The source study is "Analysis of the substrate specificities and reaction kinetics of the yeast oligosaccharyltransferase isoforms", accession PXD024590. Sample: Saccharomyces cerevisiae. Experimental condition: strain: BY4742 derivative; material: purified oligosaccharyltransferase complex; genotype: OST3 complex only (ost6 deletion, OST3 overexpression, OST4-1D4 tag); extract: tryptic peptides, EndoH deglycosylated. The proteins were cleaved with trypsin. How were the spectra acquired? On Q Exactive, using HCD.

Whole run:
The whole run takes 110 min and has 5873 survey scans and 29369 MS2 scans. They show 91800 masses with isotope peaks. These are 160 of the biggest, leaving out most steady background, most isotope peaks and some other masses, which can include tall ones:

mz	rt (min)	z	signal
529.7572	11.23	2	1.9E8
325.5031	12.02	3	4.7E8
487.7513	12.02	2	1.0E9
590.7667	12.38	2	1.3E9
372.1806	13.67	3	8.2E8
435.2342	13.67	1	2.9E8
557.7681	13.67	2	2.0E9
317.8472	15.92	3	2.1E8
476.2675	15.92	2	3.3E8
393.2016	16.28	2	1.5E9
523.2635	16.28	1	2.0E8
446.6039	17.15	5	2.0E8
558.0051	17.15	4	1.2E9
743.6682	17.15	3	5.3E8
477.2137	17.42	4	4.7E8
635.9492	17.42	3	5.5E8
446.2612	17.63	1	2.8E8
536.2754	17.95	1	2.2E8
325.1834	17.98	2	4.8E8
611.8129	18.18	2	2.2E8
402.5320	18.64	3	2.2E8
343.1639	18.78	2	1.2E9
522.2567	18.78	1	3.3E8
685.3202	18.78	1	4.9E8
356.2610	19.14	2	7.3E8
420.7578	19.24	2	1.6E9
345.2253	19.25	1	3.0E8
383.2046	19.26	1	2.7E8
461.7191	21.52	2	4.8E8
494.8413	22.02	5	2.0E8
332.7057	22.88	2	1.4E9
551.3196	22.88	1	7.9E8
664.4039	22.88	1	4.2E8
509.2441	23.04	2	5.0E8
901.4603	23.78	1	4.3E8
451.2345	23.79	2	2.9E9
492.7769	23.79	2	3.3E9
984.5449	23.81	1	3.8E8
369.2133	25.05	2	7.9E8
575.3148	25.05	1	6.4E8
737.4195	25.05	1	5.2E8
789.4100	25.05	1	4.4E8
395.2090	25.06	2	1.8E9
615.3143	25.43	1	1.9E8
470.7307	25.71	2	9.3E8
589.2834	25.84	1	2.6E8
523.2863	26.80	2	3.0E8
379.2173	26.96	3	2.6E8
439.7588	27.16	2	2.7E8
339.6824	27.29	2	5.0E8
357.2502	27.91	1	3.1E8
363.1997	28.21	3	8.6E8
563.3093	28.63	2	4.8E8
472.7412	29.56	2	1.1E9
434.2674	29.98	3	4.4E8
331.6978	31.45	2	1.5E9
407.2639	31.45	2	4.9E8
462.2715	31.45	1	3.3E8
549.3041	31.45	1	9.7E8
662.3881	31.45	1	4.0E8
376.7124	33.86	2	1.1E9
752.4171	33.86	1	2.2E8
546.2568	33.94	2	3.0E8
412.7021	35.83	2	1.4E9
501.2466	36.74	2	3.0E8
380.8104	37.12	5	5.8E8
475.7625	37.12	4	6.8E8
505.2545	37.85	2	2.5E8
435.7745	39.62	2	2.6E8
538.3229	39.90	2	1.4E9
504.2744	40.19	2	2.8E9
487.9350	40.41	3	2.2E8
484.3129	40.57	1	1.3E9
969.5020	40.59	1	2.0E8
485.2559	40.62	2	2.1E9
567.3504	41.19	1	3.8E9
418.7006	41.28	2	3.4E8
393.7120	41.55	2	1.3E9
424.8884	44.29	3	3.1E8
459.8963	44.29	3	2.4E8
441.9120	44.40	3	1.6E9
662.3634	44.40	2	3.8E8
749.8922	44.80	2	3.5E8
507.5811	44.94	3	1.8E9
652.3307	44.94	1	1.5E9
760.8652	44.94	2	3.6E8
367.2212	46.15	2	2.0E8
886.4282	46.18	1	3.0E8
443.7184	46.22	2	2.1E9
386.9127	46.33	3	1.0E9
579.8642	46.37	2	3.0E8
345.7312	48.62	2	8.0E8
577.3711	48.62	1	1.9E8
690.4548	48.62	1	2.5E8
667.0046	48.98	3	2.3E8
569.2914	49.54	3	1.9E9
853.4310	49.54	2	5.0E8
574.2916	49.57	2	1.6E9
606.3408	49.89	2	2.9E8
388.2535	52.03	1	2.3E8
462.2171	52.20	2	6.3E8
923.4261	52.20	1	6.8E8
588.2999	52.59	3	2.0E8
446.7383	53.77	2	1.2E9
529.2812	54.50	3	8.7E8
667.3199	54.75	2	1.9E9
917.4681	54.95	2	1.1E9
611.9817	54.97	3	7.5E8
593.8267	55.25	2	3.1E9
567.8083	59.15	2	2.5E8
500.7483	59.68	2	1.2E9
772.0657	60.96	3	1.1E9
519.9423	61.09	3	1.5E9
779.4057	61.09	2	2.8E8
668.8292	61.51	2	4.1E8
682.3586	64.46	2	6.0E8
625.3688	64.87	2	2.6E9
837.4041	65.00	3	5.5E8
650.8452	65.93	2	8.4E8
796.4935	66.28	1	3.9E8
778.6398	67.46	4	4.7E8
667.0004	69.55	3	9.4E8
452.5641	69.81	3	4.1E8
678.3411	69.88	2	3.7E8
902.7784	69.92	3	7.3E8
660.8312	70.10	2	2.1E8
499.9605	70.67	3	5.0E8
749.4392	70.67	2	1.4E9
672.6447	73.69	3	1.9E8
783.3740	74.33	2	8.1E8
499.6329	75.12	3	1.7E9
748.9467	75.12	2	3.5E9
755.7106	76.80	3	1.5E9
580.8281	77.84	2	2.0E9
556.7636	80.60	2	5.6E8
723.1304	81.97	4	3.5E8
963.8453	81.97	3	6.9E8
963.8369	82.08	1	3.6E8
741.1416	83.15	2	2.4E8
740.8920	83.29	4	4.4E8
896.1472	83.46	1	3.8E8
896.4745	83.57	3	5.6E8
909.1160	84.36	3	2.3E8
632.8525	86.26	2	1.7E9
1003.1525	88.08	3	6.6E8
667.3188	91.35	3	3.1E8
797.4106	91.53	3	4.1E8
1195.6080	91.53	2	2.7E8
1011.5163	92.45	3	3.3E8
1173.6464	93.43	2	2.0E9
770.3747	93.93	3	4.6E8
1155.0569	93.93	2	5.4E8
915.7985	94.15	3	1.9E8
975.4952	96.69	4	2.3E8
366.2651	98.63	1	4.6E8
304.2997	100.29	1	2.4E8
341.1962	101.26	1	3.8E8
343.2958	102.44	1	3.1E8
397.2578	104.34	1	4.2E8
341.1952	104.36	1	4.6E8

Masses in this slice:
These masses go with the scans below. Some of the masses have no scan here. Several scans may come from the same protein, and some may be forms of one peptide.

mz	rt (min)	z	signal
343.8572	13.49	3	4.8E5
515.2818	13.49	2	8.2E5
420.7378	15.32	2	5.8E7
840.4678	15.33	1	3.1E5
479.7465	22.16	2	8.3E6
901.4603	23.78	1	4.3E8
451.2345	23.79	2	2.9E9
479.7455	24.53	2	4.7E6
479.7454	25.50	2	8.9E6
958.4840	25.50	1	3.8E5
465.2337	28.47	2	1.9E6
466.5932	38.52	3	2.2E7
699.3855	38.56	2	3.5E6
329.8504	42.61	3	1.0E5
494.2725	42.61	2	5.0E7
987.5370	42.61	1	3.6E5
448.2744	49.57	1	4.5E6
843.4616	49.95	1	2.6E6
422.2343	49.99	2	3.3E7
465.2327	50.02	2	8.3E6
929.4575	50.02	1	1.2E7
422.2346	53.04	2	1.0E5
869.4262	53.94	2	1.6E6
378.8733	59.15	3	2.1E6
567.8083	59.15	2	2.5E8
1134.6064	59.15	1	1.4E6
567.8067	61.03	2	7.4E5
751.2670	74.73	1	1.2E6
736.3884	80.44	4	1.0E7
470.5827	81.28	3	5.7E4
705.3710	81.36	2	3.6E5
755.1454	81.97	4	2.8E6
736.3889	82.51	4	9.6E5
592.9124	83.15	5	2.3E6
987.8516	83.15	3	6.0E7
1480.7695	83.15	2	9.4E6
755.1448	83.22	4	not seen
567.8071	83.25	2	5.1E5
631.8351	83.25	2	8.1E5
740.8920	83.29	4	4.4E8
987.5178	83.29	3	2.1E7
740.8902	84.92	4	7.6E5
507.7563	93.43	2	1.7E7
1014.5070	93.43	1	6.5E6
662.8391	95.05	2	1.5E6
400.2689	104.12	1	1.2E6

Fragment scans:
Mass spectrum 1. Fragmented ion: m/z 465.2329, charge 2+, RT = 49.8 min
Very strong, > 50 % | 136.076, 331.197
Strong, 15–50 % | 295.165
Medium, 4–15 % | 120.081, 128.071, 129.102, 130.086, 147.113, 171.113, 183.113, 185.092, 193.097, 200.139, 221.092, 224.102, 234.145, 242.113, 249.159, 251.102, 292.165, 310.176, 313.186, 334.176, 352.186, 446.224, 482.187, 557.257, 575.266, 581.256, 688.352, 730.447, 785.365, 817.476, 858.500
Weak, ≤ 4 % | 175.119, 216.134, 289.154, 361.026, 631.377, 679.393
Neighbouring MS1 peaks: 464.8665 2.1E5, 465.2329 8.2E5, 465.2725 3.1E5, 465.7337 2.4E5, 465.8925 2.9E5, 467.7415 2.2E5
Putative IDs: {"[Formyl]-VNLEDPSK": "90%"}
Source protein: Dolichyl-diphosphooligosaccharide--protein glycosyltransferase subunit 3 (OST3, P48439)
Peak labels: 331.197: y3; 242.113: b2; 129.102: y1-18; 575.266: y5; 147.113: y1; 234.145: y2; 130.086: y1-17; 688.352: y6; 446.224: y4; 313.186: y3-18; 557.257: y5-18; 581.256: b5-18; 785.365: y7-17; 128.071: b1; 224.102: b2-18; 216.134: y2-18

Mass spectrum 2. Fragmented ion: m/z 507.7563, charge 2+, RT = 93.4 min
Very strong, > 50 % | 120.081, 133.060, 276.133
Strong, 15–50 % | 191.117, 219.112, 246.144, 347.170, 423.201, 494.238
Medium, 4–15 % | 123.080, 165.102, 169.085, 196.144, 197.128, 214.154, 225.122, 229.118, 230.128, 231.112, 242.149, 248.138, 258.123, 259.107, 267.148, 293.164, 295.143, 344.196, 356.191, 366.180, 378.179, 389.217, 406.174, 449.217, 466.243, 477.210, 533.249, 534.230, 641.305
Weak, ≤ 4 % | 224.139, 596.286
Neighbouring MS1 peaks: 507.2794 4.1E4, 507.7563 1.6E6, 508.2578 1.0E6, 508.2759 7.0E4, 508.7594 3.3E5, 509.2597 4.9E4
Putative IDs: {"AFQFFQLN": "99%"}
Source protein: Dolichyl-diphosphooligosaccharide--protein glycosyltransferase subunit 3 (OST3, P48439)
Peak labels: 120.081: imm(F); 133.060: y1; 276.133: int FQ; 191.117: a2; 347.170: b3; 219.112: b2; 423.201: int FQF; 246.144: y2; 494.238: b4; 229.118: y2-17; 267.148: int FF-28; 248.138: int FQ-28; 295.143: int FF; 356.191: y3-18; 214.154: int QL-28; 242.149: int QL; 641.305: b5; 389.217: int FQL; 477.210: b4-17; 466.243: a4

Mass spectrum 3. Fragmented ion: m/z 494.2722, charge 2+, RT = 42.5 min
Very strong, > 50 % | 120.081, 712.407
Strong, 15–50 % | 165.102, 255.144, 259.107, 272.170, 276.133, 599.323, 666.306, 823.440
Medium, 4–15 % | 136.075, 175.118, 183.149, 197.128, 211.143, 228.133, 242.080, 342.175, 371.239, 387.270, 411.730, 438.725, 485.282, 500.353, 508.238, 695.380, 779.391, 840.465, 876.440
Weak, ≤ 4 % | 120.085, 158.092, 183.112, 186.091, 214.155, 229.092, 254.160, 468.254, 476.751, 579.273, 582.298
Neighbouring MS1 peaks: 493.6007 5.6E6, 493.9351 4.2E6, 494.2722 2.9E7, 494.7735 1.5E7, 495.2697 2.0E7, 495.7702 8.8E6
Putative IDs: {"FQLNNVPR": "99%"}
Source protein: Dolichyl-diphosphooligosaccharide--protein glycosyltransferase subunit 3 (OST3, P48439)
Peak labels: 120.081: imm(F); 712.407: y6; 276.133: b2; 599.323: y5; 272.170: y2; 259.107: b2-17; 823.440: y7-17; 255.144: y2-17; 485.282: y4; 175.118: y1; 840.465: y7; 695.380: y6-17; 342.175: int LNN; 371.239: y3; 197.128: int VP; 228.133: int LN; 229.092: int NN; 158.092: y1-17; 468.254: y4-17; 582.298: y5-17; 254.160: y2-18

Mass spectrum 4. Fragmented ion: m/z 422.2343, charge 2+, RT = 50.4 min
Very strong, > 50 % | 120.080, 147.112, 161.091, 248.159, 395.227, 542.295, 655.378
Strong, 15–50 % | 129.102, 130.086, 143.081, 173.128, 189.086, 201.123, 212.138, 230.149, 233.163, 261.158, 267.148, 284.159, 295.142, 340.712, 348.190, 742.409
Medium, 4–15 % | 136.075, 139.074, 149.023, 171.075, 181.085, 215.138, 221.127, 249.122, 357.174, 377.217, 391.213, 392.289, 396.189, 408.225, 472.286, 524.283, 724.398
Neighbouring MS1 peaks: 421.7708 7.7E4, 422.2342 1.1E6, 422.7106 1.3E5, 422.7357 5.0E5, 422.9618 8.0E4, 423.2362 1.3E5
Putative IDs: {"TSIFFTK": "99%"}
Source protein: Dolichyl-diphosphooligosaccharide--protein glycosyltransferase subunit 3 (OST3, P48439)
Peak labels: 248.159: y2; 542.295: y4; 161.091: a2; 395.227: y3; 120.080: imm(F); 655.378: y5; 147.112: y1; 742.409: y6; 189.086: b2; 129.102: y1-18; 173.128: int SI-28; 261.158: int IF; 230.149: y2-18; 130.086: y1-17; 284.159: b3-18; 233.163: int IF-28; 267.148: int FF-28; 295.142: int FF; 348.190: int SIF; 201.123: int SI; 249.122: int FT; 171.075: b2-18; 396.189: int FFT; 221.127: int FT-28; 408.225: int IFF; 377.217: y3-18; 724.398: y6-18; 524.283: y4-18

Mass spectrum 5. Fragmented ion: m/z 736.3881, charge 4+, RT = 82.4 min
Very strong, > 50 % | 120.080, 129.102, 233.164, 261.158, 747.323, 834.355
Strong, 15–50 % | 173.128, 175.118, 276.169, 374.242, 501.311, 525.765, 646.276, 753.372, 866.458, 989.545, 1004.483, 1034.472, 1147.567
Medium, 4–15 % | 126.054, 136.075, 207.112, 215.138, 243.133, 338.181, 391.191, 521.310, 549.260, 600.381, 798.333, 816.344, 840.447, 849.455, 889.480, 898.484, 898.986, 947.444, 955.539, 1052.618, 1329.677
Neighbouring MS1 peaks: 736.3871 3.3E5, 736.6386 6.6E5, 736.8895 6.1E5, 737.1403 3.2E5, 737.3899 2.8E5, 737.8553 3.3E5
Putative IDs: {"LFIFKPNSPSILDHSVISISTD[Dehydrated]TGSER": "40%"}
Source protein: Dolichyl-diphosphooligosaccharide--protein glycosyltransferase subunit 3 (OST3, P48439), if the peptide is right
Peak labels: 233.164: a2; 834.355: y8; 261.158: b2; 747.323: y7; 120.080: imm(F); 646.276: y6; 1034.472: y10; 989.545: b18-18^2; 276.169: int FK; 374.242: b3; 175.118: y1; 947.444: y9; 840.447: b15-17^2; 898.986: b16^2+i; 549.260: y5; 889.480: b16-18^2; 898.484: b16^2; 816.344: y8-18; 521.310: b4; 391.191: y3

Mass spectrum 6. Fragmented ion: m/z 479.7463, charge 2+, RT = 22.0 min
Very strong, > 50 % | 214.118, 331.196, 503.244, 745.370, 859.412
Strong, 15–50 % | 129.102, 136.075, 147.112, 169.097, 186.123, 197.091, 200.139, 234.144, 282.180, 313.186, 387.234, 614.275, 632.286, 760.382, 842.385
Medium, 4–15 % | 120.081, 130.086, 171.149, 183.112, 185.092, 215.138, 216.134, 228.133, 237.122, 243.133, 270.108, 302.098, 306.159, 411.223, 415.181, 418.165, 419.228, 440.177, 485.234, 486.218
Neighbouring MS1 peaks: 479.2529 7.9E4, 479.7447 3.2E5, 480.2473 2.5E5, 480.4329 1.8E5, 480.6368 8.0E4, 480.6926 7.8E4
Against scan 1, this peptide measures about 29.03 Da heavier. The peaks in common include that scan's y1, y2 and y3.
Putative IDs: {"VNLED[Carbamidomethyl]PSK": "75%"}
Source protein: Dolichyl-diphosphooligosaccharide--protein glycosyltransferase subunit 3 (OST3, P48439), if the peptide is right
Peak labels: 331.196: y3; 214.118: b2; 745.370: y6; 503.244: y4; 859.412: y7; 632.286: y5; 129.102: y1-18; 147.112: y1; 197.091: b2-17; 842.385: y7-17; 313.186: y3-18; 234.144: y2; 200.139: int NL-28; 614.275: y5-18; 186.123: a2; 185.092: int PS; 415.181: int LED[Carbamidomethyl]; 130.086: y1-17; 486.218: y4-17; 485.234: y4-18; 302.098: int ED[Carbamidomethyl]; 270.108: int D[Carbamidomethyl]P; 243.133: int LE; 228.133: int NL; 215.138: int LE-28; 216.134: y2-18

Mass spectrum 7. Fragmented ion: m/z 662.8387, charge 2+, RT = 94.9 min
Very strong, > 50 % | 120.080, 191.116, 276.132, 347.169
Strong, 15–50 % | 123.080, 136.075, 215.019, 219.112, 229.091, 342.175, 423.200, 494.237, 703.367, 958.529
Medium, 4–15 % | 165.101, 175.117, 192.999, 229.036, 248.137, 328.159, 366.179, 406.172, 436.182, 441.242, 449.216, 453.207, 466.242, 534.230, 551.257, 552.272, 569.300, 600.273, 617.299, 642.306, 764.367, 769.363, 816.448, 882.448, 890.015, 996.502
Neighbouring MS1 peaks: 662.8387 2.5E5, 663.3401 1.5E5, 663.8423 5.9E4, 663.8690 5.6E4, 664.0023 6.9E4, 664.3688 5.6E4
Against scan 2, the neutral mass is about 310.16 Da heavier. Recurring here: that scan's b2, b3 and b4.
Putative IDs: {"AFQFFQLNNVP": "99%"}
Source protein: Dolichyl-diphosphooligosaccharide--protein glycosyltransferase subunit 3 (OST3, P48439)
Peak labels: 120.080: imm(F); 276.132: int FQ; 191.116: a2; 347.169: b3; 494.237: b4; 219.112: b2; 423.200: int FQF; 229.091: int NN; 342.175: int LNN; 328.159: int NNV; 769.363: b6; 441.242: int LNNV; 882.448: b7; 551.257: int QFFQ; 466.242: a4; 248.137: int FQ-28

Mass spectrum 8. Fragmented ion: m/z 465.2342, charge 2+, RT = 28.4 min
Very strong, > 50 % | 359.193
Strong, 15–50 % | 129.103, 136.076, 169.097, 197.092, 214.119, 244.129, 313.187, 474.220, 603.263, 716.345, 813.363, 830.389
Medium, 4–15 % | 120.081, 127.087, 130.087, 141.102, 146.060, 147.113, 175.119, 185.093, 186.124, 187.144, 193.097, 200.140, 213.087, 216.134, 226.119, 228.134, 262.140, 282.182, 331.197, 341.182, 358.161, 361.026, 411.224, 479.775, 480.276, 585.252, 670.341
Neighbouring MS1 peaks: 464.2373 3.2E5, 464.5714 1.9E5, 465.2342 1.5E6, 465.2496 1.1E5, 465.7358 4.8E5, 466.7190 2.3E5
Putative IDs: {"VNLEDPS[Formyl]K": "90%"}
Source protein: Dolichyl-diphosphooligosaccharide--protein glycosyltransferase subunit 3 (OST3, P48439)
Peak labels: 359.193: y3; 214.119: b2; 716.345: y6; 830.389: y7; 474.220: y4; 813.363: y7-17; 197.092: b2-17; 603.263: y5; 129.103: y1-18; 244.129: y2-18; 130.087: y1-17; 147.113: y1; 200.140: int NL-28; 262.140: y2; 585.252: y5-18; 186.124: a2; 213.087: int DP; 358.161: int LED; 228.134: int NL; 341.182: y3-18; 185.093: int DP-28

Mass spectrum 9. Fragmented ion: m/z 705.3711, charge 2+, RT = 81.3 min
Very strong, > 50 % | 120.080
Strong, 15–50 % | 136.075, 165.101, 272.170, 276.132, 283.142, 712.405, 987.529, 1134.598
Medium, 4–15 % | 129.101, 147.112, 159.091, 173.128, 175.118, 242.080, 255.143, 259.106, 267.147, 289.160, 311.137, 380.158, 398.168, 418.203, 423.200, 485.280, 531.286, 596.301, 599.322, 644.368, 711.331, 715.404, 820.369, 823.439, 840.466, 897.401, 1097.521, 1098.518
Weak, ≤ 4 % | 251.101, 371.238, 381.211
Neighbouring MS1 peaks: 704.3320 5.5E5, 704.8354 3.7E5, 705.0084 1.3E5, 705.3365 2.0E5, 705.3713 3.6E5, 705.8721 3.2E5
Against scan 3, this peptide measures about 422.20 Da heavier. The peaks in common include that scan's b2, y1, y2, y3, y4, y5, y6 and y7.
Putative IDs: {"FQFFQLNNVPR": "99%"}
Source protein: Dolichyl-diphosphooligosaccharide--protein glycosyltransferase subunit 3 (OST3, P48439)
Peak labels: 120.080: imm(F); 276.132: b2; 1134.598: y9; 272.170: y2; 987.529: y8; 712.405: y6; 840.466: y7; 599.322: y5; 423.200: b3; 175.118: y1; 259.106: b2-17; 485.280: y4; 255.143: y2-17; 823.439: y7-17; 371.238: y3

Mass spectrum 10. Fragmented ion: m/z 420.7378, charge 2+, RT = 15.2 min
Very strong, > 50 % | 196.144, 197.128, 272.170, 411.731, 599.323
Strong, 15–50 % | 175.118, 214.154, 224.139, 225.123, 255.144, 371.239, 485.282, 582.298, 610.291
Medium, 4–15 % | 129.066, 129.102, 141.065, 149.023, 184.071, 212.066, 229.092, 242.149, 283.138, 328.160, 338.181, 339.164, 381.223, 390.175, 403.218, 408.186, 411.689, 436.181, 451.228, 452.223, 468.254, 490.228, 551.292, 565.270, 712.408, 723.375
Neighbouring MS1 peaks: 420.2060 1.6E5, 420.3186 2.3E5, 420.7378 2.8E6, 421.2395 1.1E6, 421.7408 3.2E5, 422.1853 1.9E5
Relative to scan 3, the neutral mass is about 147.07 Da lighter. The peaks in common include that scan's y1, y2, y3, y4, y5 and y6.
Putative IDs: {"QLNNVPR": "99%"}
Source protein: Dolichyl-diphosphooligosaccharide--protein glycosyltransferase subunit 3 (OST3, P48439)
Peak labels: 599.323: y5; 272.170: y2; 197.128: int VP; 411.731: precursor-18^2; 255.144: y2-17; 175.118: y1; 485.282: y4; 371.239: y3; 214.154: a2; 224.139: b2-18; 582.298: y5-17; 225.123: b2-17; 229.092: int NN; 339.164: b3-17; 712.408: y6; 468.254: y4-17; 452.223: b4-18; 328.160: int NNV; 338.181: b3-18; 242.149: b2; 551.292: b5-18

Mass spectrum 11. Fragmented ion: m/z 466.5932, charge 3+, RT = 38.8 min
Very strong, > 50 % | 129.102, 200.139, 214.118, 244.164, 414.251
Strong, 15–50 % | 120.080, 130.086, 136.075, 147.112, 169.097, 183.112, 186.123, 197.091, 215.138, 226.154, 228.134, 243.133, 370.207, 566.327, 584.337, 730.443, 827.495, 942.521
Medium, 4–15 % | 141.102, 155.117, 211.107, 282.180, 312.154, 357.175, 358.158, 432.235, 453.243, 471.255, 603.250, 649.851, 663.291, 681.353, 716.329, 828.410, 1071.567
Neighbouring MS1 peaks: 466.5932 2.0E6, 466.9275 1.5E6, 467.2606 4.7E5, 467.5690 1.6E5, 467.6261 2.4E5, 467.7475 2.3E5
Relative to scan 8, this peptide measures about 468.30 Da heavier. Shared peaks include scan 8's b2 and y1. Moved by the same mass: that scan's y2 to 730.443 (y6 here), y3 to 827.495 (y7 here), y4 to 942.521 (y8 here), y5 to 1071.567 (y9 here).
Putative IDs: {"VNLEDPSK[Carbamidomethyl]TIPK": "70%"}
Source protein: Dolichyl-diphosphooligosaccharide--protein glycosyltransferase subunit 3 (OST3, P48439), if the peptide is right
Peak labels: 244.164: y2; 414.251: y7^2; 214.118: b2; 200.139: int NL-28; 129.102: y1-18; 827.495: y7; 226.154: y2-18; 147.112: y1; 370.207: int PSK[Carbamidomethyl]; 942.521: y8; 584.337: int PSK[Carbamidomethyl]TI; 228.134: int NL; 215.138: int TI; 130.086: y1-17; 197.091: b2-17; 730.443: y6; 186.123: a2; 243.133: int LE; 471.255: int PSK[Carbamidomethyl]T; 1071.567: y9; 357.175: int NLE; 358.158: int LED; 649.851: y11^2

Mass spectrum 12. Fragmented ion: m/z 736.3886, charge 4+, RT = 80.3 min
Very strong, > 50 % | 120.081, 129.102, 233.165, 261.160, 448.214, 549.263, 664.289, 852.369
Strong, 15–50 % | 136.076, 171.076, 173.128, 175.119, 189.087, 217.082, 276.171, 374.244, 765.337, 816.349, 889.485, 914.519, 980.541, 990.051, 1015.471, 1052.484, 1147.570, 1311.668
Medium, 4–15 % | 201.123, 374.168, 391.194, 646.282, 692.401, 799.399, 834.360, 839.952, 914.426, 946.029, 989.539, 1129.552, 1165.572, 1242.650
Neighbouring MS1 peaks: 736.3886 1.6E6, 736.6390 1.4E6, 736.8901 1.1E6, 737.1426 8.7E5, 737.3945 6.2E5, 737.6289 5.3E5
Putative IDs: {"LFIFKPNSPSILD[Dehydrated]HSVISISTDTGSER": "65%", "LFIFKPNSPS[Dehydrated]ILDHSVISISTDTGSER": "10%", "LFIFKPNS[Dehydrated]PSILDHSVISISTDTGSER": "10%", "LFIFKPNSPSILDHS[Dehydrated]VISISTDTGSER": "10%"}
The doubt is over which residue is modified.
Source protein: Dolichyl-diphosphooligosaccharide--protein glycosyltransferase subunit 3 (OST3, P48439)
Peak labels, taking the likeliest candidate: 233.165: a2; 549.263: y5; 261.160: b2; 852.369: y8; 664.289: y6; 120.081: imm(F); 448.214: y4; 765.337: y7; 374.244: b3; 276.171: int FK; 980.541: b18-18^2; 173.128: int SI-28; 1052.484: y10; 175.119: y1; 889.485: b16^2; 189.087: int ST; 1147.570: y22^2; 217.082: int TD; 1311.668: b25-17^2; 171.076: int ST-18; 839.952: b15^2; 946.029: b17^2; 201.123: int SI; 834.360: y8-18; 1165.572: y11; 374.168: y3-17; 646.282: y6-18; 391.194: y3; 989.539: b18^2

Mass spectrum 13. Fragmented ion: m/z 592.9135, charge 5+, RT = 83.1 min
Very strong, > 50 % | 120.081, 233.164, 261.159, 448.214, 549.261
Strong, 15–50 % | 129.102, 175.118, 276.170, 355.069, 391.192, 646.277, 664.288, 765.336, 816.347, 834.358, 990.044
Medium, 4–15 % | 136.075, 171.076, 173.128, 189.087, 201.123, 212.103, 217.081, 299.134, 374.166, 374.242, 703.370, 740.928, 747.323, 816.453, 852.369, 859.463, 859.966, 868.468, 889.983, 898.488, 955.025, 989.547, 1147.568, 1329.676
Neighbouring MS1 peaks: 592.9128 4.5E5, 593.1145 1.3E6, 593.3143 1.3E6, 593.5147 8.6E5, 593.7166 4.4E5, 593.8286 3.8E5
Putative IDs: {"LFIFKPNSPSILDHSVISISTDTGSER": "90%"}
Source protein: Dolichyl-diphosphooligosaccharide--protein glycosyltransferase subunit 3 (OST3, P48439)
Peak labels: 233.164: a2; 549.261: y5; 448.214: y4; 261.159: b2; 120.081: imm(F); 664.288: y6; 276.170: int FK; 175.118: y1; 834.358: y8-18; 990.044: b18-18^2+i; 765.336: y7; 646.277: y6-18; 391.192: y3; 171.076: int ST-18; 189.087: int ST; 217.081: int TD; 374.242: b3; 852.369: y8; 201.123: int SI; 173.128: int SI-28; 747.323: y7-18; 898.488: b16^2; 989.547: b18-18^2; 889.983: b16-17^2; 374.166: y3-17; 299.134: int PNS; 212.103: int PN; 955.025: b17^2

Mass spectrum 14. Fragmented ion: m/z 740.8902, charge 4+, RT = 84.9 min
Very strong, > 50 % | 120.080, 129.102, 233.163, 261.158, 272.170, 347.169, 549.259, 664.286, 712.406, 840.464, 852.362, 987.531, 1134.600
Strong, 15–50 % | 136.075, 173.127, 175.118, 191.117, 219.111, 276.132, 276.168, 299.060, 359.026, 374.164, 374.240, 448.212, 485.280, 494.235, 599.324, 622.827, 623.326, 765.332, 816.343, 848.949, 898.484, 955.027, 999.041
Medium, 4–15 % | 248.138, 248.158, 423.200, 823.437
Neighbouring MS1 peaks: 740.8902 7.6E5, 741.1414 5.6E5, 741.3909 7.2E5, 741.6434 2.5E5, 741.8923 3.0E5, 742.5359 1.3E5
The same neutral mass as scan 13, at another charge, but 2 min later. Recurring here: scan 13's b16^2, b17^2, y1, y4, y5, y6, y7 and y8.
Putative IDs: {"LFIFKPNSPSILDHSVISISTDTGSER": "90%"}
Source protein: Dolichyl-diphosphooligosaccharide--protein glycosyltransferase subunit 3 (OST3, P48439)
Peak labels: 120.080: imm(F); 233.163: a2; 549.259: y5; 852.362: y8; 261.158: b2; 664.286: y6; 448.212: y4; 599.324: b16^3; 765.332: y7; 276.168: int FK; 175.118: y1; 898.484: b16^2; 374.240: b3; 955.027: b17^2; 374.164: y3-17; 848.949: b15^2

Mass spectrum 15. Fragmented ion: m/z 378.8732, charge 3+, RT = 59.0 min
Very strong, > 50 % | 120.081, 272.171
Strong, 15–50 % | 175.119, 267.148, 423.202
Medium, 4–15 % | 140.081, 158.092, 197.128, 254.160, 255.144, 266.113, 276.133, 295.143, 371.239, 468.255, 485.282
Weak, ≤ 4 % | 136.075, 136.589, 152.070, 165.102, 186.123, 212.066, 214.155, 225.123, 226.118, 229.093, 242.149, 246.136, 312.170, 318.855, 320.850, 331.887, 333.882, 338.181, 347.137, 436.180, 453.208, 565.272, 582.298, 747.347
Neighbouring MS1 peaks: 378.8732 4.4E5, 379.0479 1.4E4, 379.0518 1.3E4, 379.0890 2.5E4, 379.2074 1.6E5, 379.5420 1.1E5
Against scan 3, the neutral mass is about 147.07 Da heavier. The peaks in common include that scan's y1, y2, y3 and y4. Moved by the same mass: that scan's b2 to 423.202 (b3 here).
Putative IDs: {"FFQLNNVPR": "99%"}
Source protein: Dolichyl-diphosphooligosaccharide--protein glycosyltransferase subunit 3 (OST3, P48439)
Peak labels: 272.171: y2; 120.081: imm(F); 175.119: y1; 267.148: a2; 423.202: b3; 295.143: b2; 255.144: y2-17; 485.282: y4; 276.133: int FQ; 371.239: y3; 197.128: int VP; 158.092: y1-17; 254.160: y2-18; 468.255: y4-17; 582.298: y5-17; 214.155: int QL-28; 229.093: int NN; 186.123: y3^2; 747.347: b6-17; 242.149: int QL; 136.589: y2^2

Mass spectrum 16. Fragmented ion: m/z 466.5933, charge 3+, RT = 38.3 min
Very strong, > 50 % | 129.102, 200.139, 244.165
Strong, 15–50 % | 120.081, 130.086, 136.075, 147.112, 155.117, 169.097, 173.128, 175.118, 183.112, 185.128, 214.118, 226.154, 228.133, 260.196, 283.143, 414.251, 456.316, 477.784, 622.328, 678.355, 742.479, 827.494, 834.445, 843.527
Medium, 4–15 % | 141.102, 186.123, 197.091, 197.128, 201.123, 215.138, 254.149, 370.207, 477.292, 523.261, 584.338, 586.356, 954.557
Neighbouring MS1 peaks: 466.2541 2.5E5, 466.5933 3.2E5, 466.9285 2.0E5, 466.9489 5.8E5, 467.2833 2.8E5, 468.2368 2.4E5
Putative IDs: {"VNLEDPSK[Carbamidomethyl]TIPK": "35%"}
Source protein: Dolichyl-diphosphooligosaccharide--protein glycosyltransferase subunit 3 (OST3, P48439), if the peptide is right
Peak labels: 129.102: y1-18; 244.165: y2; 147.112: y1; 414.251: y7^2; 130.086: y1-17; 214.118: b2; 226.154: y2-18; 827.494: y7; 584.338: int PSK[Carbamidomethyl]TI; 370.207: int PSK[Carbamidomethyl]; 197.091: b2-17; 186.123: a2

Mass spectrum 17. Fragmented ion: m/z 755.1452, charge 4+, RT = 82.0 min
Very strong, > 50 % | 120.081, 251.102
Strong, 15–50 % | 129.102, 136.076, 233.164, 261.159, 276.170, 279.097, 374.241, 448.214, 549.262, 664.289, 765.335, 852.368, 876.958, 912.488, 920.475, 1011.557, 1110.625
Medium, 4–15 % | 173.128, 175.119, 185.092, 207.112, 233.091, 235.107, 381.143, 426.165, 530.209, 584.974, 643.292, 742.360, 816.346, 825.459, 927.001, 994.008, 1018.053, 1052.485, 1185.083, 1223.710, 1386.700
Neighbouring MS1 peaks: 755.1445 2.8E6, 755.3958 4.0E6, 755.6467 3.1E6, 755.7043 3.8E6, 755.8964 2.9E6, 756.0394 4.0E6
Putative IDs: {"LFIFKPNSPSILDH[Carbamidomethyl]SVISISTDTGSER": "30%", "LFIFKPNSPSILD[Carbamidomethyl]HSVISISTDTGSER": "5%", "LFIFK[Carbamidomethyl]PNSPSILDHSVISISTDTGSER": "5%"}
The doubt is over which residue is modified.
Source protein: Dolichyl-diphosphooligosaccharide--protein glycosyltransferase subunit 3 (OST3, P48439), if the peptide is right
Peak labels, taking the likeliest candidate: 120.081: imm(F); 233.164: a2; 261.159: b2; 549.262: y5; 852.368: y8; 664.289: y6; 374.241: b3; 765.335: y7; 448.214: y4; 276.170: int FK; 1018.053: b18-18^2; 1185.083: y22^2; 927.001: b16^2; 1052.485: y10; 175.119: y1; 185.092: int SP

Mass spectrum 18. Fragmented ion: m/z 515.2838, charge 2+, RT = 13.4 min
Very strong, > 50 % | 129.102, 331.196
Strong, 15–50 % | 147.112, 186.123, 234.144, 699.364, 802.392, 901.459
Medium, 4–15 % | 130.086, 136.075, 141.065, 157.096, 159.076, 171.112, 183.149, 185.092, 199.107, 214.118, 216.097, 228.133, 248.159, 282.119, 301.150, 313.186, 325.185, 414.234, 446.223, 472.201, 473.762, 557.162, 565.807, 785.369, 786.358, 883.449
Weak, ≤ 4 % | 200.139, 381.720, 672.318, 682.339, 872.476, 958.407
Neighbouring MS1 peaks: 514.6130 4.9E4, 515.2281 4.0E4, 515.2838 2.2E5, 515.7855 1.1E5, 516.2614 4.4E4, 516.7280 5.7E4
Compared with scan 1, the neutral mass is about 100.10 Da heavier. Recurring here: that scan's y1, y2, y3 and y4.
Putative IDs: {"KVNLEDPSK": "99%"}
Source protein: Dolichyl-diphosphooligosaccharide--protein glycosyltransferase subunit 3 (OST3, P48439)
Peak labels: 331.196: y3; 129.102: y1-18; 802.392: y7; 699.364: b6; 147.112: y1; 234.144: y2; 901.459: y8; 186.123: int VN-28; 130.086: y1-17; 313.186: y3-18; 185.092: int PS; 472.201: int NLED; 228.133: int NL; 883.449: b8; 446.223: y4; 214.118: int VN; 785.369: y7-17; 325.185: b3-17; 157.096: int PS-28; 682.339: b6-17; 200.139: int NL-28

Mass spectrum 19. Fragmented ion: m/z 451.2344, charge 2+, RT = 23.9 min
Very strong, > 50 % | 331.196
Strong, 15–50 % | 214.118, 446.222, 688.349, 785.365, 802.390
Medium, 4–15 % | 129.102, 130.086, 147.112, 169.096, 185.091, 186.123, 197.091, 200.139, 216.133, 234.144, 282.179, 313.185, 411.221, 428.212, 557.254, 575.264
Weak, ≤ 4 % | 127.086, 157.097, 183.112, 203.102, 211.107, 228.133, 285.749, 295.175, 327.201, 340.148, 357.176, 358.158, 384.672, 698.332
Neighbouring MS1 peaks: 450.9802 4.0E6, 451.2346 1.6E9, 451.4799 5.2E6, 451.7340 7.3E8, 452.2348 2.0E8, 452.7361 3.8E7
Compared with scan 1, the neutral mass is about 28.00 Da lighter. Shared peaks include scan 1's y1, y2, y3, y4, y5 and y6. Shifted by that mass: scan 1's b2 to 214.118.
Putative IDs: {"VNLEDPSK": "99%"}
Source protein: Dolichyl-diphosphooligosaccharide--protein glycosyltransferase subunit 3 (OST3, P48439)
Peak labels: 331.196: y3; 214.118: b2; 688.349: y6; 802.390: y7; 446.222: y4; 785.365: y7-17; 234.144: y2; 575.264: y5; 197.091: b2-17; 147.112: y1; 313.185: y3-18; 557.254: y5-18; 185.091: int PS; 200.139: int NL-28; 428.212: y4-18; 186.123: a2; 129.102: y1-18; 130.086: y1-17; 216.133: y2-18; 228.133: int NL; 358.158: int LED; 327.201: b3; 157.097: int PS-28; 357.176: int NLE; 340.148: int LED-18

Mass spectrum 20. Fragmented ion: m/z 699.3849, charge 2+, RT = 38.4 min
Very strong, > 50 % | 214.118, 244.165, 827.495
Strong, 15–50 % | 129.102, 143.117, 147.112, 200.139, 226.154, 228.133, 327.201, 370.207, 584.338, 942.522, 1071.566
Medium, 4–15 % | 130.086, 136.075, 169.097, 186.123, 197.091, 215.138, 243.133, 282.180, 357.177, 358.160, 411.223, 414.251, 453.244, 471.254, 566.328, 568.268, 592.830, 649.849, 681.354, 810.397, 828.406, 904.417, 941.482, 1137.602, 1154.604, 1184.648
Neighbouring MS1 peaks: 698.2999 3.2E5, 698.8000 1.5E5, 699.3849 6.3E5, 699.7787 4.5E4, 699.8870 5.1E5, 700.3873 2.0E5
Against scan 19, the neutral mass is about 496.30 Da heavier. Shared peaks include scan 19's b2, b3 and y1. Shifted by that mass: scan 19's y3 to 827.495 (y7 here), y4 to 942.522 (y8 here), y5 to 1071.566 (y9 here), y6 to 1184.648 (y10 here).
Putative IDs: {"VNLEDPSK[Carbamidomethyl]TIPK": "70%"}
Source protein: Dolichyl-diphosphooligosaccharide--protein glycosyltransferase subunit 3 (OST3, P48439), if the peptide is right
Peak labels: 244.165: y2; 214.118: b2; 827.495: y7; 942.522: y8; 1071.566: y9; 129.102: y1-18; 200.139: int NL-28; 327.201: b3; 370.207: int PSK[Carbamidomethyl]; 226.154: y2-18; 228.133: int NL; 584.338: int PSK[Carbamidomethyl]TI; 147.112: y1; 186.123: a2; 197.091: b2-17; 1184.648: y10; 215.138: int TI; 649.849: y11^2; 592.830: y10^2; 1154.604: b10; 243.133: int LE; 414.251: y7^2; 358.160: int LED; 357.177: int NLE; 130.086: y1-17; 471.254: int PSK[Carbamidomethyl]T

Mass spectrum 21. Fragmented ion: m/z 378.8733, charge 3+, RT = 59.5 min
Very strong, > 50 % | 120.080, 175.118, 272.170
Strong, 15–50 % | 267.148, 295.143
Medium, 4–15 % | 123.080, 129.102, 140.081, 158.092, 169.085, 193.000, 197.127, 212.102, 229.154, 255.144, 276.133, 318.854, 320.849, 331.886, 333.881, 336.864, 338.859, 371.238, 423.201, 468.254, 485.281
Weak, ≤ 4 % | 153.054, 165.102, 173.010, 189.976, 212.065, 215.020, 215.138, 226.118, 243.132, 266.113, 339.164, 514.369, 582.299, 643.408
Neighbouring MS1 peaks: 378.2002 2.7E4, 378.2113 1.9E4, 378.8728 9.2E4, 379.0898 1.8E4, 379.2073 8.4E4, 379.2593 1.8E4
The same precursor as scan 15. The peaks in common include that scan's b2, b3, y1, y2, y3 and y4.
Putative IDs: {"FFQLNNVPR": "99%"}
Source protein: Dolichyl-diphosphooligosaccharide--protein glycosyltransferase subunit 3 (OST3, P48439)
Peak labels: 272.170: y2; 120.080: imm(F); 175.118: y1; 267.148: a2; 295.143: b2; 423.201: b3; 255.144: y2-17; 197.127: int VP; 485.281: y4; 276.133: int FQ; 371.238: y3; 158.092: y1-17; 468.254: y4-17; 582.299: y5-17

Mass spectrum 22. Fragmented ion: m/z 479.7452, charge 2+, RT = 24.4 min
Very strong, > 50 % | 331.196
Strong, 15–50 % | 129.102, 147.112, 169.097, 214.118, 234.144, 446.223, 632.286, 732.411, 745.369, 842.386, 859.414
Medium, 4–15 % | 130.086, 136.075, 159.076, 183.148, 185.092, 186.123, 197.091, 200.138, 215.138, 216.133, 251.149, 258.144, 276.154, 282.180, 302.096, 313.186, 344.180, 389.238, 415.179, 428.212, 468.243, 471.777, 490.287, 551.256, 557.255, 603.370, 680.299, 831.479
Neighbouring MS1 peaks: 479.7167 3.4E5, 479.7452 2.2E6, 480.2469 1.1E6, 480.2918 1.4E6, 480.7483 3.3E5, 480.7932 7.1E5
Against scan 19, the neutral mass is about 57.02 Da heavier. The peaks in common include scan 19's b2, y1, y2, y3 and y4. Shifted by that mass: scan 19's y5 to 632.286, y6 to 745.369, y7 to 859.414.
Putative IDs: {"VNLE[Carbamidomethyl]DPSK": "75%"}
Source protein: Dolichyl-diphosphooligosaccharide--protein glycosyltransferase subunit 3 (OST3, P48439), if the peptide is right
Peak labels: 331.196: y3; 129.102: y1-18; 214.118: b2; 745.369: y6; 147.112: y1; 446.223: y4; 859.414: y7; 234.144: y2; 632.286: y5; 842.386: y7-17; 197.091: b2-17; 130.086: y1-17; 428.212: y4-18; 415.179: int LE[Carbamidomethyl]D; 313.186: y3-18; 186.123: a2; 185.092: int PS; 302.096: int E[Carbamidomethyl]D; 216.133: y2-18

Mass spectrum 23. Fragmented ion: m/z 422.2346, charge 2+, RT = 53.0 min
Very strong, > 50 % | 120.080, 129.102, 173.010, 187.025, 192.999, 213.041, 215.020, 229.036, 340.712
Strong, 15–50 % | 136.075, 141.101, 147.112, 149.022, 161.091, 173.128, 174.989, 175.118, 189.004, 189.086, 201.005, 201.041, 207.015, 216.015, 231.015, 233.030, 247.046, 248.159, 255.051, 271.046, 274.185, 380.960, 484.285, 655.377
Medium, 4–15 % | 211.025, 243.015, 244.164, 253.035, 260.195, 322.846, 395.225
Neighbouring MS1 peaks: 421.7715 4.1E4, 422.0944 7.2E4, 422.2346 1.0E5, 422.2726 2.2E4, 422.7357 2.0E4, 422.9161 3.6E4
Putative IDs: {"TSIFFTK": "35%"}
Source protein: Dolichyl-diphosphooligosaccharide--protein glycosyltransferase subunit 3 (OST3, P48439), if the peptide is right
Peak labels: 129.102: y1-18; 120.080: imm(F); 248.159: y2; 655.377: y5; 161.091: a2; 147.112: y1; 189.086: b2; 395.225: y3

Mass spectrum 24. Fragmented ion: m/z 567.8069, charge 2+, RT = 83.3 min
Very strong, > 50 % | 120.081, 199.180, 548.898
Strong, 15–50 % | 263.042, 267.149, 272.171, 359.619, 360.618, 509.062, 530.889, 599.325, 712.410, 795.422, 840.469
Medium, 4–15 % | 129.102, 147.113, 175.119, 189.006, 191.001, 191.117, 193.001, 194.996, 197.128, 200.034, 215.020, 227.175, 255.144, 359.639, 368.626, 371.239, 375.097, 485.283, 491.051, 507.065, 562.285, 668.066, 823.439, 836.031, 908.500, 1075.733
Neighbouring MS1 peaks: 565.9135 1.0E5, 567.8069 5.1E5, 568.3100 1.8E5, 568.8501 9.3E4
Same neutral mass as scan 21, at another charge, but 24 min later. Shared peaks include that scan's y1, y2, y3 and y4.
Putative IDs: {"FFQLNNVPR": "99%"}
Source protein: Dolichyl-diphosphooligosaccharide--protein glycosyltransferase subunit 3 (OST3, P48439)
Peak labels: 120.081: imm(F); 712.410: y6; 599.325: y5; 840.469: y7; 267.149: a2; 272.171: y2; 485.283: y4; 823.439: y7-17; 175.119: y1; 255.144: y2-17; 371.239: y3

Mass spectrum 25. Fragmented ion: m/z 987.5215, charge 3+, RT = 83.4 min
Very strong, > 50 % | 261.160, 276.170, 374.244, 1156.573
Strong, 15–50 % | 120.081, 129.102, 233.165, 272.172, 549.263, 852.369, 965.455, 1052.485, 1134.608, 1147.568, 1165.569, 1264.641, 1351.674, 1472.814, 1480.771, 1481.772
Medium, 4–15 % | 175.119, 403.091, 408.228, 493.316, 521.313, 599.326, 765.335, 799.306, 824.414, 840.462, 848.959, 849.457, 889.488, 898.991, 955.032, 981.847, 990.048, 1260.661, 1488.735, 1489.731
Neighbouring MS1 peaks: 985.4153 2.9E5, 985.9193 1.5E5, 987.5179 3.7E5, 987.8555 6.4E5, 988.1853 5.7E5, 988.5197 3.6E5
The same neutral mass as scan 14, in a different charge state, but 2 min earlier. Shared peaks include scan 14's b2, b3, b15^2, b17^2, y1, y5, y7 and y8.
Putative IDs: {"LFIFKPNSPSILDHSVISISTDTGSER": "99%"}
Source protein: Dolichyl-diphosphooligosaccharide--protein glycosyltransferase subunit 3 (OST3, P48439)
Peak labels: 261.160: b2; 374.244: b3; 1156.573: y22^2; 276.170: int FK; 233.165: a2; 1480.771: precursor^2; 549.263: y5; 1052.485: y10; 1165.569: y11; 852.369: y8; 1351.674: y13; 120.081: imm(F); 1264.641: y12; 1147.568: y11-18; 1472.814: b13; 965.455: y9; 175.119: y1; 1489.731: y14+i; 521.313: b4; 849.457: b15^2+i; 1488.735: y14; 493.316: a4; 955.032: b17^2; 889.488: b16-18^2; 408.228: int FIF; 981.847: precursor-17^3; 848.959: b15^2; 765.335: y7

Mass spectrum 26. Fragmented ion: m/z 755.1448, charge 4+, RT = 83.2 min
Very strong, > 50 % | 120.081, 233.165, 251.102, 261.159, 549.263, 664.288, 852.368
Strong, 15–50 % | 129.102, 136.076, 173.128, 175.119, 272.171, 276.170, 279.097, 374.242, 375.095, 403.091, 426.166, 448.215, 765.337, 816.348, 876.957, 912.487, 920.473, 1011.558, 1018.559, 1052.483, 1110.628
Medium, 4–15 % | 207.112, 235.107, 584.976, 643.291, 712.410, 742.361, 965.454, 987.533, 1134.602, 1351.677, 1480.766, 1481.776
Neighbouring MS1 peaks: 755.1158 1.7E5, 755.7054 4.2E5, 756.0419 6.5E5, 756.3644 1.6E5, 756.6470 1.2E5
Putative IDs: {"LFIFK[Carbamidomethyl]PNSPSILDHSVISISTDTGSER": "30%", "LFIFKPNSPSILDH[Carbamidomethyl]SVISISTDTGSER": "5%"}
The doubt is over which residue is modified.
Source protein: Dolichyl-diphosphooligosaccharide--protein glycosyltransferase subunit 3 (OST3, P48439), if the peptide is right
Peak labels, taking the likeliest candidate: 233.165: a2; 120.081: imm(F); 261.159: b2; 549.263: y5; 852.368: y8; 664.288: y6; 448.215: y4; 765.337: y7; 374.242: b3; 1052.483: y10; 175.119: y1; 965.454: y9; 987.533: b8-17; 1351.677: y13

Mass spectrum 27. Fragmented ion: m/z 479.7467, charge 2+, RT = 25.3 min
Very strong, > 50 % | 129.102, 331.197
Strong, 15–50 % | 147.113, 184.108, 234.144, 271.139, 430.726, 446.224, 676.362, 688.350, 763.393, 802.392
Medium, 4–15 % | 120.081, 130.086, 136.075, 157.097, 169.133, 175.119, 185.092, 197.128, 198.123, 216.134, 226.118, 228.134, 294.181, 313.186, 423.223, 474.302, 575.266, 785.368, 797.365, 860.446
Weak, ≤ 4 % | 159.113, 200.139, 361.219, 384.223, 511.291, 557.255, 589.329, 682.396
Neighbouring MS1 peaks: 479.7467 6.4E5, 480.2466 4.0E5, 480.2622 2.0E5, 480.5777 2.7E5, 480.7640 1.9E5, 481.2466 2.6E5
Relative to scan 19, this peptide measures about 57.02 Da heavier. Shared peaks include scan 19's y1, y2, y3, y4, y5, y6 and y7. Shifted by that mass: that scan's b2 to 271.139, b3 to 384.223.
Putative IDs: {"[Carbamidomethyl]-VNLEDPSK": "90%"}
Source protein: Dolichyl-diphosphooligosaccharide--protein glycosyltransferase subunit 3 (OST3, P48439)
Peak labels: 129.102: a1; 331.197: y3; 688.350: y6; 271.139: b2; 802.392: y7; 147.113: y1; 234.144: y2; 446.224: y4; 785.368: y7-17; 185.092: int PS; 575.266: y5; 313.186: y3-18; 157.097: b1; 130.086: y1-17; 216.134: y2-18; 228.134: int NL; 384.223: b3; 200.139: int NL-28; 557.255: y5-18

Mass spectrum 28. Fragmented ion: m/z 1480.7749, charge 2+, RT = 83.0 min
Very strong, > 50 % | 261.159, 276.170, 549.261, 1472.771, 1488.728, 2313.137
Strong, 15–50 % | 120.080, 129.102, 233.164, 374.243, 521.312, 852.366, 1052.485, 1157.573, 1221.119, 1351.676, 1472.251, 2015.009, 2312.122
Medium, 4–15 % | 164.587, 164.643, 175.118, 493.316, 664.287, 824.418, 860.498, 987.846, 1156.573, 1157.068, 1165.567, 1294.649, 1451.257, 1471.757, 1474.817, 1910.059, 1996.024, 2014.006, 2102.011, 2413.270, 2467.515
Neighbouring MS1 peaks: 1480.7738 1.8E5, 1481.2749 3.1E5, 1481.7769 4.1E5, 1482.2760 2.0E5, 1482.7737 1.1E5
Same neutral mass as scan 14, in a different charge state, but 2 min earlier. The peaks in common include that scan's b2, b3, y1, y5, y6 and y8.
Putative IDs: {"LFIFKPNSPSILDHSVISISTDTGSER": "99%"}
Source protein: Dolichyl-diphosphooligosaccharide--protein glycosyltransferase subunit 3 (OST3, P48439)
Peak labels: 261.159: b2; 2313.137: y22+i; 549.261: y5; 1488.728: y14; 276.170: int FK; 374.243: b3; 2312.122: y22; 233.164: a2; 852.366: y8; 1157.573: y22^2+2i; 1472.251: precursor-17^2; 1052.485: y10; 120.080: imm(F); 1351.676: y13; 521.312: b4; 1157.068: y22^2+i; 1165.567: y11; 493.316: a4; 2014.006: y19; 175.118: y1; 1156.573: y22^2; 1471.757: precursor-18^2; 860.498: b7; 664.287: y6

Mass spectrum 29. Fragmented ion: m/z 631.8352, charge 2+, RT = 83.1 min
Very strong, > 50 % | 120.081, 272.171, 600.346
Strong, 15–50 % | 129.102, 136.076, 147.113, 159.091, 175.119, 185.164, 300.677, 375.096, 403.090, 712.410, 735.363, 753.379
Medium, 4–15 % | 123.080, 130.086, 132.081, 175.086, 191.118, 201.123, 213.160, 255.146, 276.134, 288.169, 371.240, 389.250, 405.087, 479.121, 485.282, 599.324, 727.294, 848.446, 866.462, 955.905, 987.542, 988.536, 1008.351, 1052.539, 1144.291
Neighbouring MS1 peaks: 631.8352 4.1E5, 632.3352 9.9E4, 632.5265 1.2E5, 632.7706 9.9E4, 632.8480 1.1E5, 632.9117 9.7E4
Relative to scan 24, this peptide measures about 128.06 Da heavier. The two peak together, so the shorter may have broken off the longer in the ion source. The peaks in common include that scan's y1, y2, y3, y4, y5 and y6.
Putative IDs: {"QFFQLNNVPR": "99%"}
Source protein: Dolichyl-diphosphooligosaccharide--protein glycosyltransferase subunit 3 (OST3, P48439)
Peak labels: 120.081: imm(F); 272.171: y2; 712.410: y6; 175.119: y1; 485.282: y4; 371.240: y3; 255.146: y2-17; 987.542: y8; 599.324: y5; 276.134: b2

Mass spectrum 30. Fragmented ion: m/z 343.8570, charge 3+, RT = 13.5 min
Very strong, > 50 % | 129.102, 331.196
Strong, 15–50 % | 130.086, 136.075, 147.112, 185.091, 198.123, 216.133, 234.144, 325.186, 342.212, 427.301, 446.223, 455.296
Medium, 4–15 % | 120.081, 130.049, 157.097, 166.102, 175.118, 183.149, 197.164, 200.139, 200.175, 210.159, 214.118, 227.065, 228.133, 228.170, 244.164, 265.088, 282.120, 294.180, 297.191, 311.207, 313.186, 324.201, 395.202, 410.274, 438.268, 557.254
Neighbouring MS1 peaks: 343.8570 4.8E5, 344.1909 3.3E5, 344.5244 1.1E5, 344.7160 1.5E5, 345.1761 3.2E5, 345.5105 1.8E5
Same neutral mass as scan 18, in a different charge state and at about the same time. Shared peaks include scan 18's y1, y2, y3 and y4.
Putative IDs: {"KVNLEDPSK": "99%"}
Source protein: Dolichyl-diphosphooligosaccharide--protein glycosyltransferase subunit 3 (OST3, P48439)
Peak labels: 331.196: y3; 129.102: y1-18; 234.144: y2; 147.112: y1; 455.296: b4; 325.186: b3-17; 342.212: b3; 185.091: int PS; 130.086: y1-17; 427.301: a4; 216.133: y2-18; 446.223: y4; 166.102: y3^2; 324.201: b3-18; 210.159: b2-18; 438.268: b4-17; 157.097: y3-18^2; 200.139: int NL-28; 313.186: y3-18; 557.254: y5-18; 228.133: int NL; 228.170: b2; 214.118: int VN; 200.175: a2

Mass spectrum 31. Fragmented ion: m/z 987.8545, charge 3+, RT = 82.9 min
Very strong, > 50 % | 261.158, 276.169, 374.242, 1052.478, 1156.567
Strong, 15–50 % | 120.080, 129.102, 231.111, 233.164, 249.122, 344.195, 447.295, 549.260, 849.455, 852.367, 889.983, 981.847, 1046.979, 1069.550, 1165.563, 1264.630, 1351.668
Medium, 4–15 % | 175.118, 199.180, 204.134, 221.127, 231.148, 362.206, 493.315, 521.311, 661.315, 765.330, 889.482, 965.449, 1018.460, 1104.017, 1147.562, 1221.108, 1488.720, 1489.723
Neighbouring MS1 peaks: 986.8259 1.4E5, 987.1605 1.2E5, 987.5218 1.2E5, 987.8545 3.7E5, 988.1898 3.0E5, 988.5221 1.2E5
Putative IDs: {"LFIFKPNSPSILDHSVISISTDTGSER with an M+1 precursor": "98%"}
Source protein: Dolichyl-diphosphooligosaccharide--protein glycosyltransferase subunit 3 (OST3, P48439)
Peak labels: 261.158: b2; 1052.478: y10; 374.242: b3; 1156.567: y22^2; 276.169: int FK; 233.164: a2; 852.367: y8; 549.260: y5; 1351.668: y13; 120.080: imm(F); 1165.563: y11; 889.983: b16-18^2+i; 1264.630: y12; 1489.723: y14+i; 521.311: b4; 965.449: y9; 1147.562: y11-18; 175.118: y1; 1488.720: y14; 765.330: y7; 493.315: a4; 889.482: b16-18^2

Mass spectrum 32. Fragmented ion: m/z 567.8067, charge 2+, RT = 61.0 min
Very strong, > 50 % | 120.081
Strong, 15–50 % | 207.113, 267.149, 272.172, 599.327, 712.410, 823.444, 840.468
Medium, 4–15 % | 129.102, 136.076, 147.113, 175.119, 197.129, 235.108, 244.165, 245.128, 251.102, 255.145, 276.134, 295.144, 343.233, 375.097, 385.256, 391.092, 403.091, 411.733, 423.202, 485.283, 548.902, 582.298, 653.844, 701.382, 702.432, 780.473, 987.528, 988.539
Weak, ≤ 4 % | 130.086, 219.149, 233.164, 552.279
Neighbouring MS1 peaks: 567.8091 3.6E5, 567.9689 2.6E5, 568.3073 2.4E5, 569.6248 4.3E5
Same precursor as scan 24, but 22 min earlier. Shared peaks include scan 24's y1, y2, y4, y5, y6 and y7.
Putative IDs: {"FFQLNNVPR": "99%"}
Source protein: Dolichyl-diphosphooligosaccharide--protein glycosyltransferase subunit 3 (OST3, P48439)
Peak labels: 120.081: imm(F); 712.410: y6; 840.468: y7; 267.149: a2; 272.172: y2; 599.327: y5; 823.444: y7-17; 255.145: y2-17; 276.134: int FQ; 295.144: b2; 175.119: y1; 423.202: b3; 485.283: y4; 197.129: int VP; 988.539: y8+i; 582.298: y5-17; 987.528: y8

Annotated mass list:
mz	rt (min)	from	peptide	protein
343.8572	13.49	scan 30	KVNLEDPSK	OST3
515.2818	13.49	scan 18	KVNLEDPSK	OST3
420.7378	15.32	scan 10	QLNNVPR	OST3
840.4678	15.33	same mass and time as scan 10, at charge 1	QLNNVPR	OST3
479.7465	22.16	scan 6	VNLED[Carbamidomethyl]PSK (uncertain)	OST3, if the peptide is right
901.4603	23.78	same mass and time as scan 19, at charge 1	VNLEDPSK	OST3
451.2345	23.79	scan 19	VNLEDPSK	OST3
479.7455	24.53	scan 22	VNLE[Carbamidomethyl]DPSK (uncertain)	OST3, if the peptide is right
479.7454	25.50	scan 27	[Carbamidomethyl]-VNLEDPSK	OST3
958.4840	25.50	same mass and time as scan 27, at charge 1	[Carbamidomethyl]-VNLEDPSK	OST3
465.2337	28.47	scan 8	VNLEDPS[Formyl]K	OST3
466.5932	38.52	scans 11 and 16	VNLEDPSK[Carbamidomethyl]TIPK (uncertain)	OST3, if the peptide is right
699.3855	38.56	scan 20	VNLEDPSK[Carbamidomethyl]TIPK (uncertain)	OST3, if the peptide is right
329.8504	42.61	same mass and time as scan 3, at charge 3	FQLNNVPR	OST3
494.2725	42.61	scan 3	FQLNNVPR	OST3
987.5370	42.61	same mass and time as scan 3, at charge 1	FQLNNVPR	OST3
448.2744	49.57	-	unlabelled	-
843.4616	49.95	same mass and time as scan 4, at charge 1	TSIFFTK	OST3
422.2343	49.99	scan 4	TSIFFTK	OST3
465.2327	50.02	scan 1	[Formyl]-VNLEDPSK	OST3
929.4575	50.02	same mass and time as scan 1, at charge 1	[Formyl]-VNLEDPSK	OST3
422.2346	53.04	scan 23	TSIFFTK (only a guess)	OST3, if the peptide is right
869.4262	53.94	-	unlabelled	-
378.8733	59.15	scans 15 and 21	FFQLNNVPR	OST3
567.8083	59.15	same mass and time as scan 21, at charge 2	FFQLNNVPR	OST3
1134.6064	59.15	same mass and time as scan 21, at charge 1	FFQLNNVPR	OST3
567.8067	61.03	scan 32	FFQLNNVPR	OST3
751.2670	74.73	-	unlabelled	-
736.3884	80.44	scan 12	LFIFKPNSPSILD[Dehydrated]HSVISISTDTGSER (site uncertain)	OST3
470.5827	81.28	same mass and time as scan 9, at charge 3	FQFFQLNNVPR	OST3
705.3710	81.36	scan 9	FQFFQLNNVPR	OST3
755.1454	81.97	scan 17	LFIFKPNSPSILDH[Carbamidomethyl]SVISISTDTGSER (only a guess)	OST3, if the peptide is right
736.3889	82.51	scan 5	LFIFKPNSPSILDHSVISISTD[Dehydrated]TGSER (only a guess)	OST3, if the peptide is right
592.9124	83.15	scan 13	LFIFKPNSPSILDHSVISISTDTGSER	OST3
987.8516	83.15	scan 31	LFIFKPNSPSILDHSVISISTDTGSER with an M+1 precursor	OST3
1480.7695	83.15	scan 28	LFIFKPNSPSILDHSVISISTDTGSER	OST3
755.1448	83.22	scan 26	LFIFK[Carbamidomethyl]PNSPSILDHSVISISTDTGSER (only a guess)	OST3, if the peptide is right
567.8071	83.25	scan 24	FFQLNNVPR	OST3
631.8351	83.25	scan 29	QFFQLNNVPR	OST3
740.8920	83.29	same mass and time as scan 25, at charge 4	LFIFKPNSPSILDHSVISISTDTGSER	OST3
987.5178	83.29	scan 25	LFIFKPNSPSILDHSVISISTDTGSER	OST3
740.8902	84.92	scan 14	LFIFKPNSPSILDHSVISISTDTGSER	OST3
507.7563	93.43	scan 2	AFQFFQLN	OST3
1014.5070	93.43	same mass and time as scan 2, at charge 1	AFQFFQLN	OST3
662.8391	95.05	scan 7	AFQFFQLNNVP	OST3
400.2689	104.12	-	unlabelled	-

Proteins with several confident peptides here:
- Scans 1, 2, 3, 4, 7, 8, 9, 10, 12, 13, 14, 15, 18, 19, 21, 24, 25, 27, 28, 29, 30, 31 and 32: 11 peptides of Dolichyl-diphosphooligosaccharide--protein glycosyltransferase subunit 3 (OST3, P48439). These scans cover residues 104-118 and 123-161 of its 350 residues. Scans 5, 6, 11, 16, 17, 20, 22, 23 and 26 may belong here too.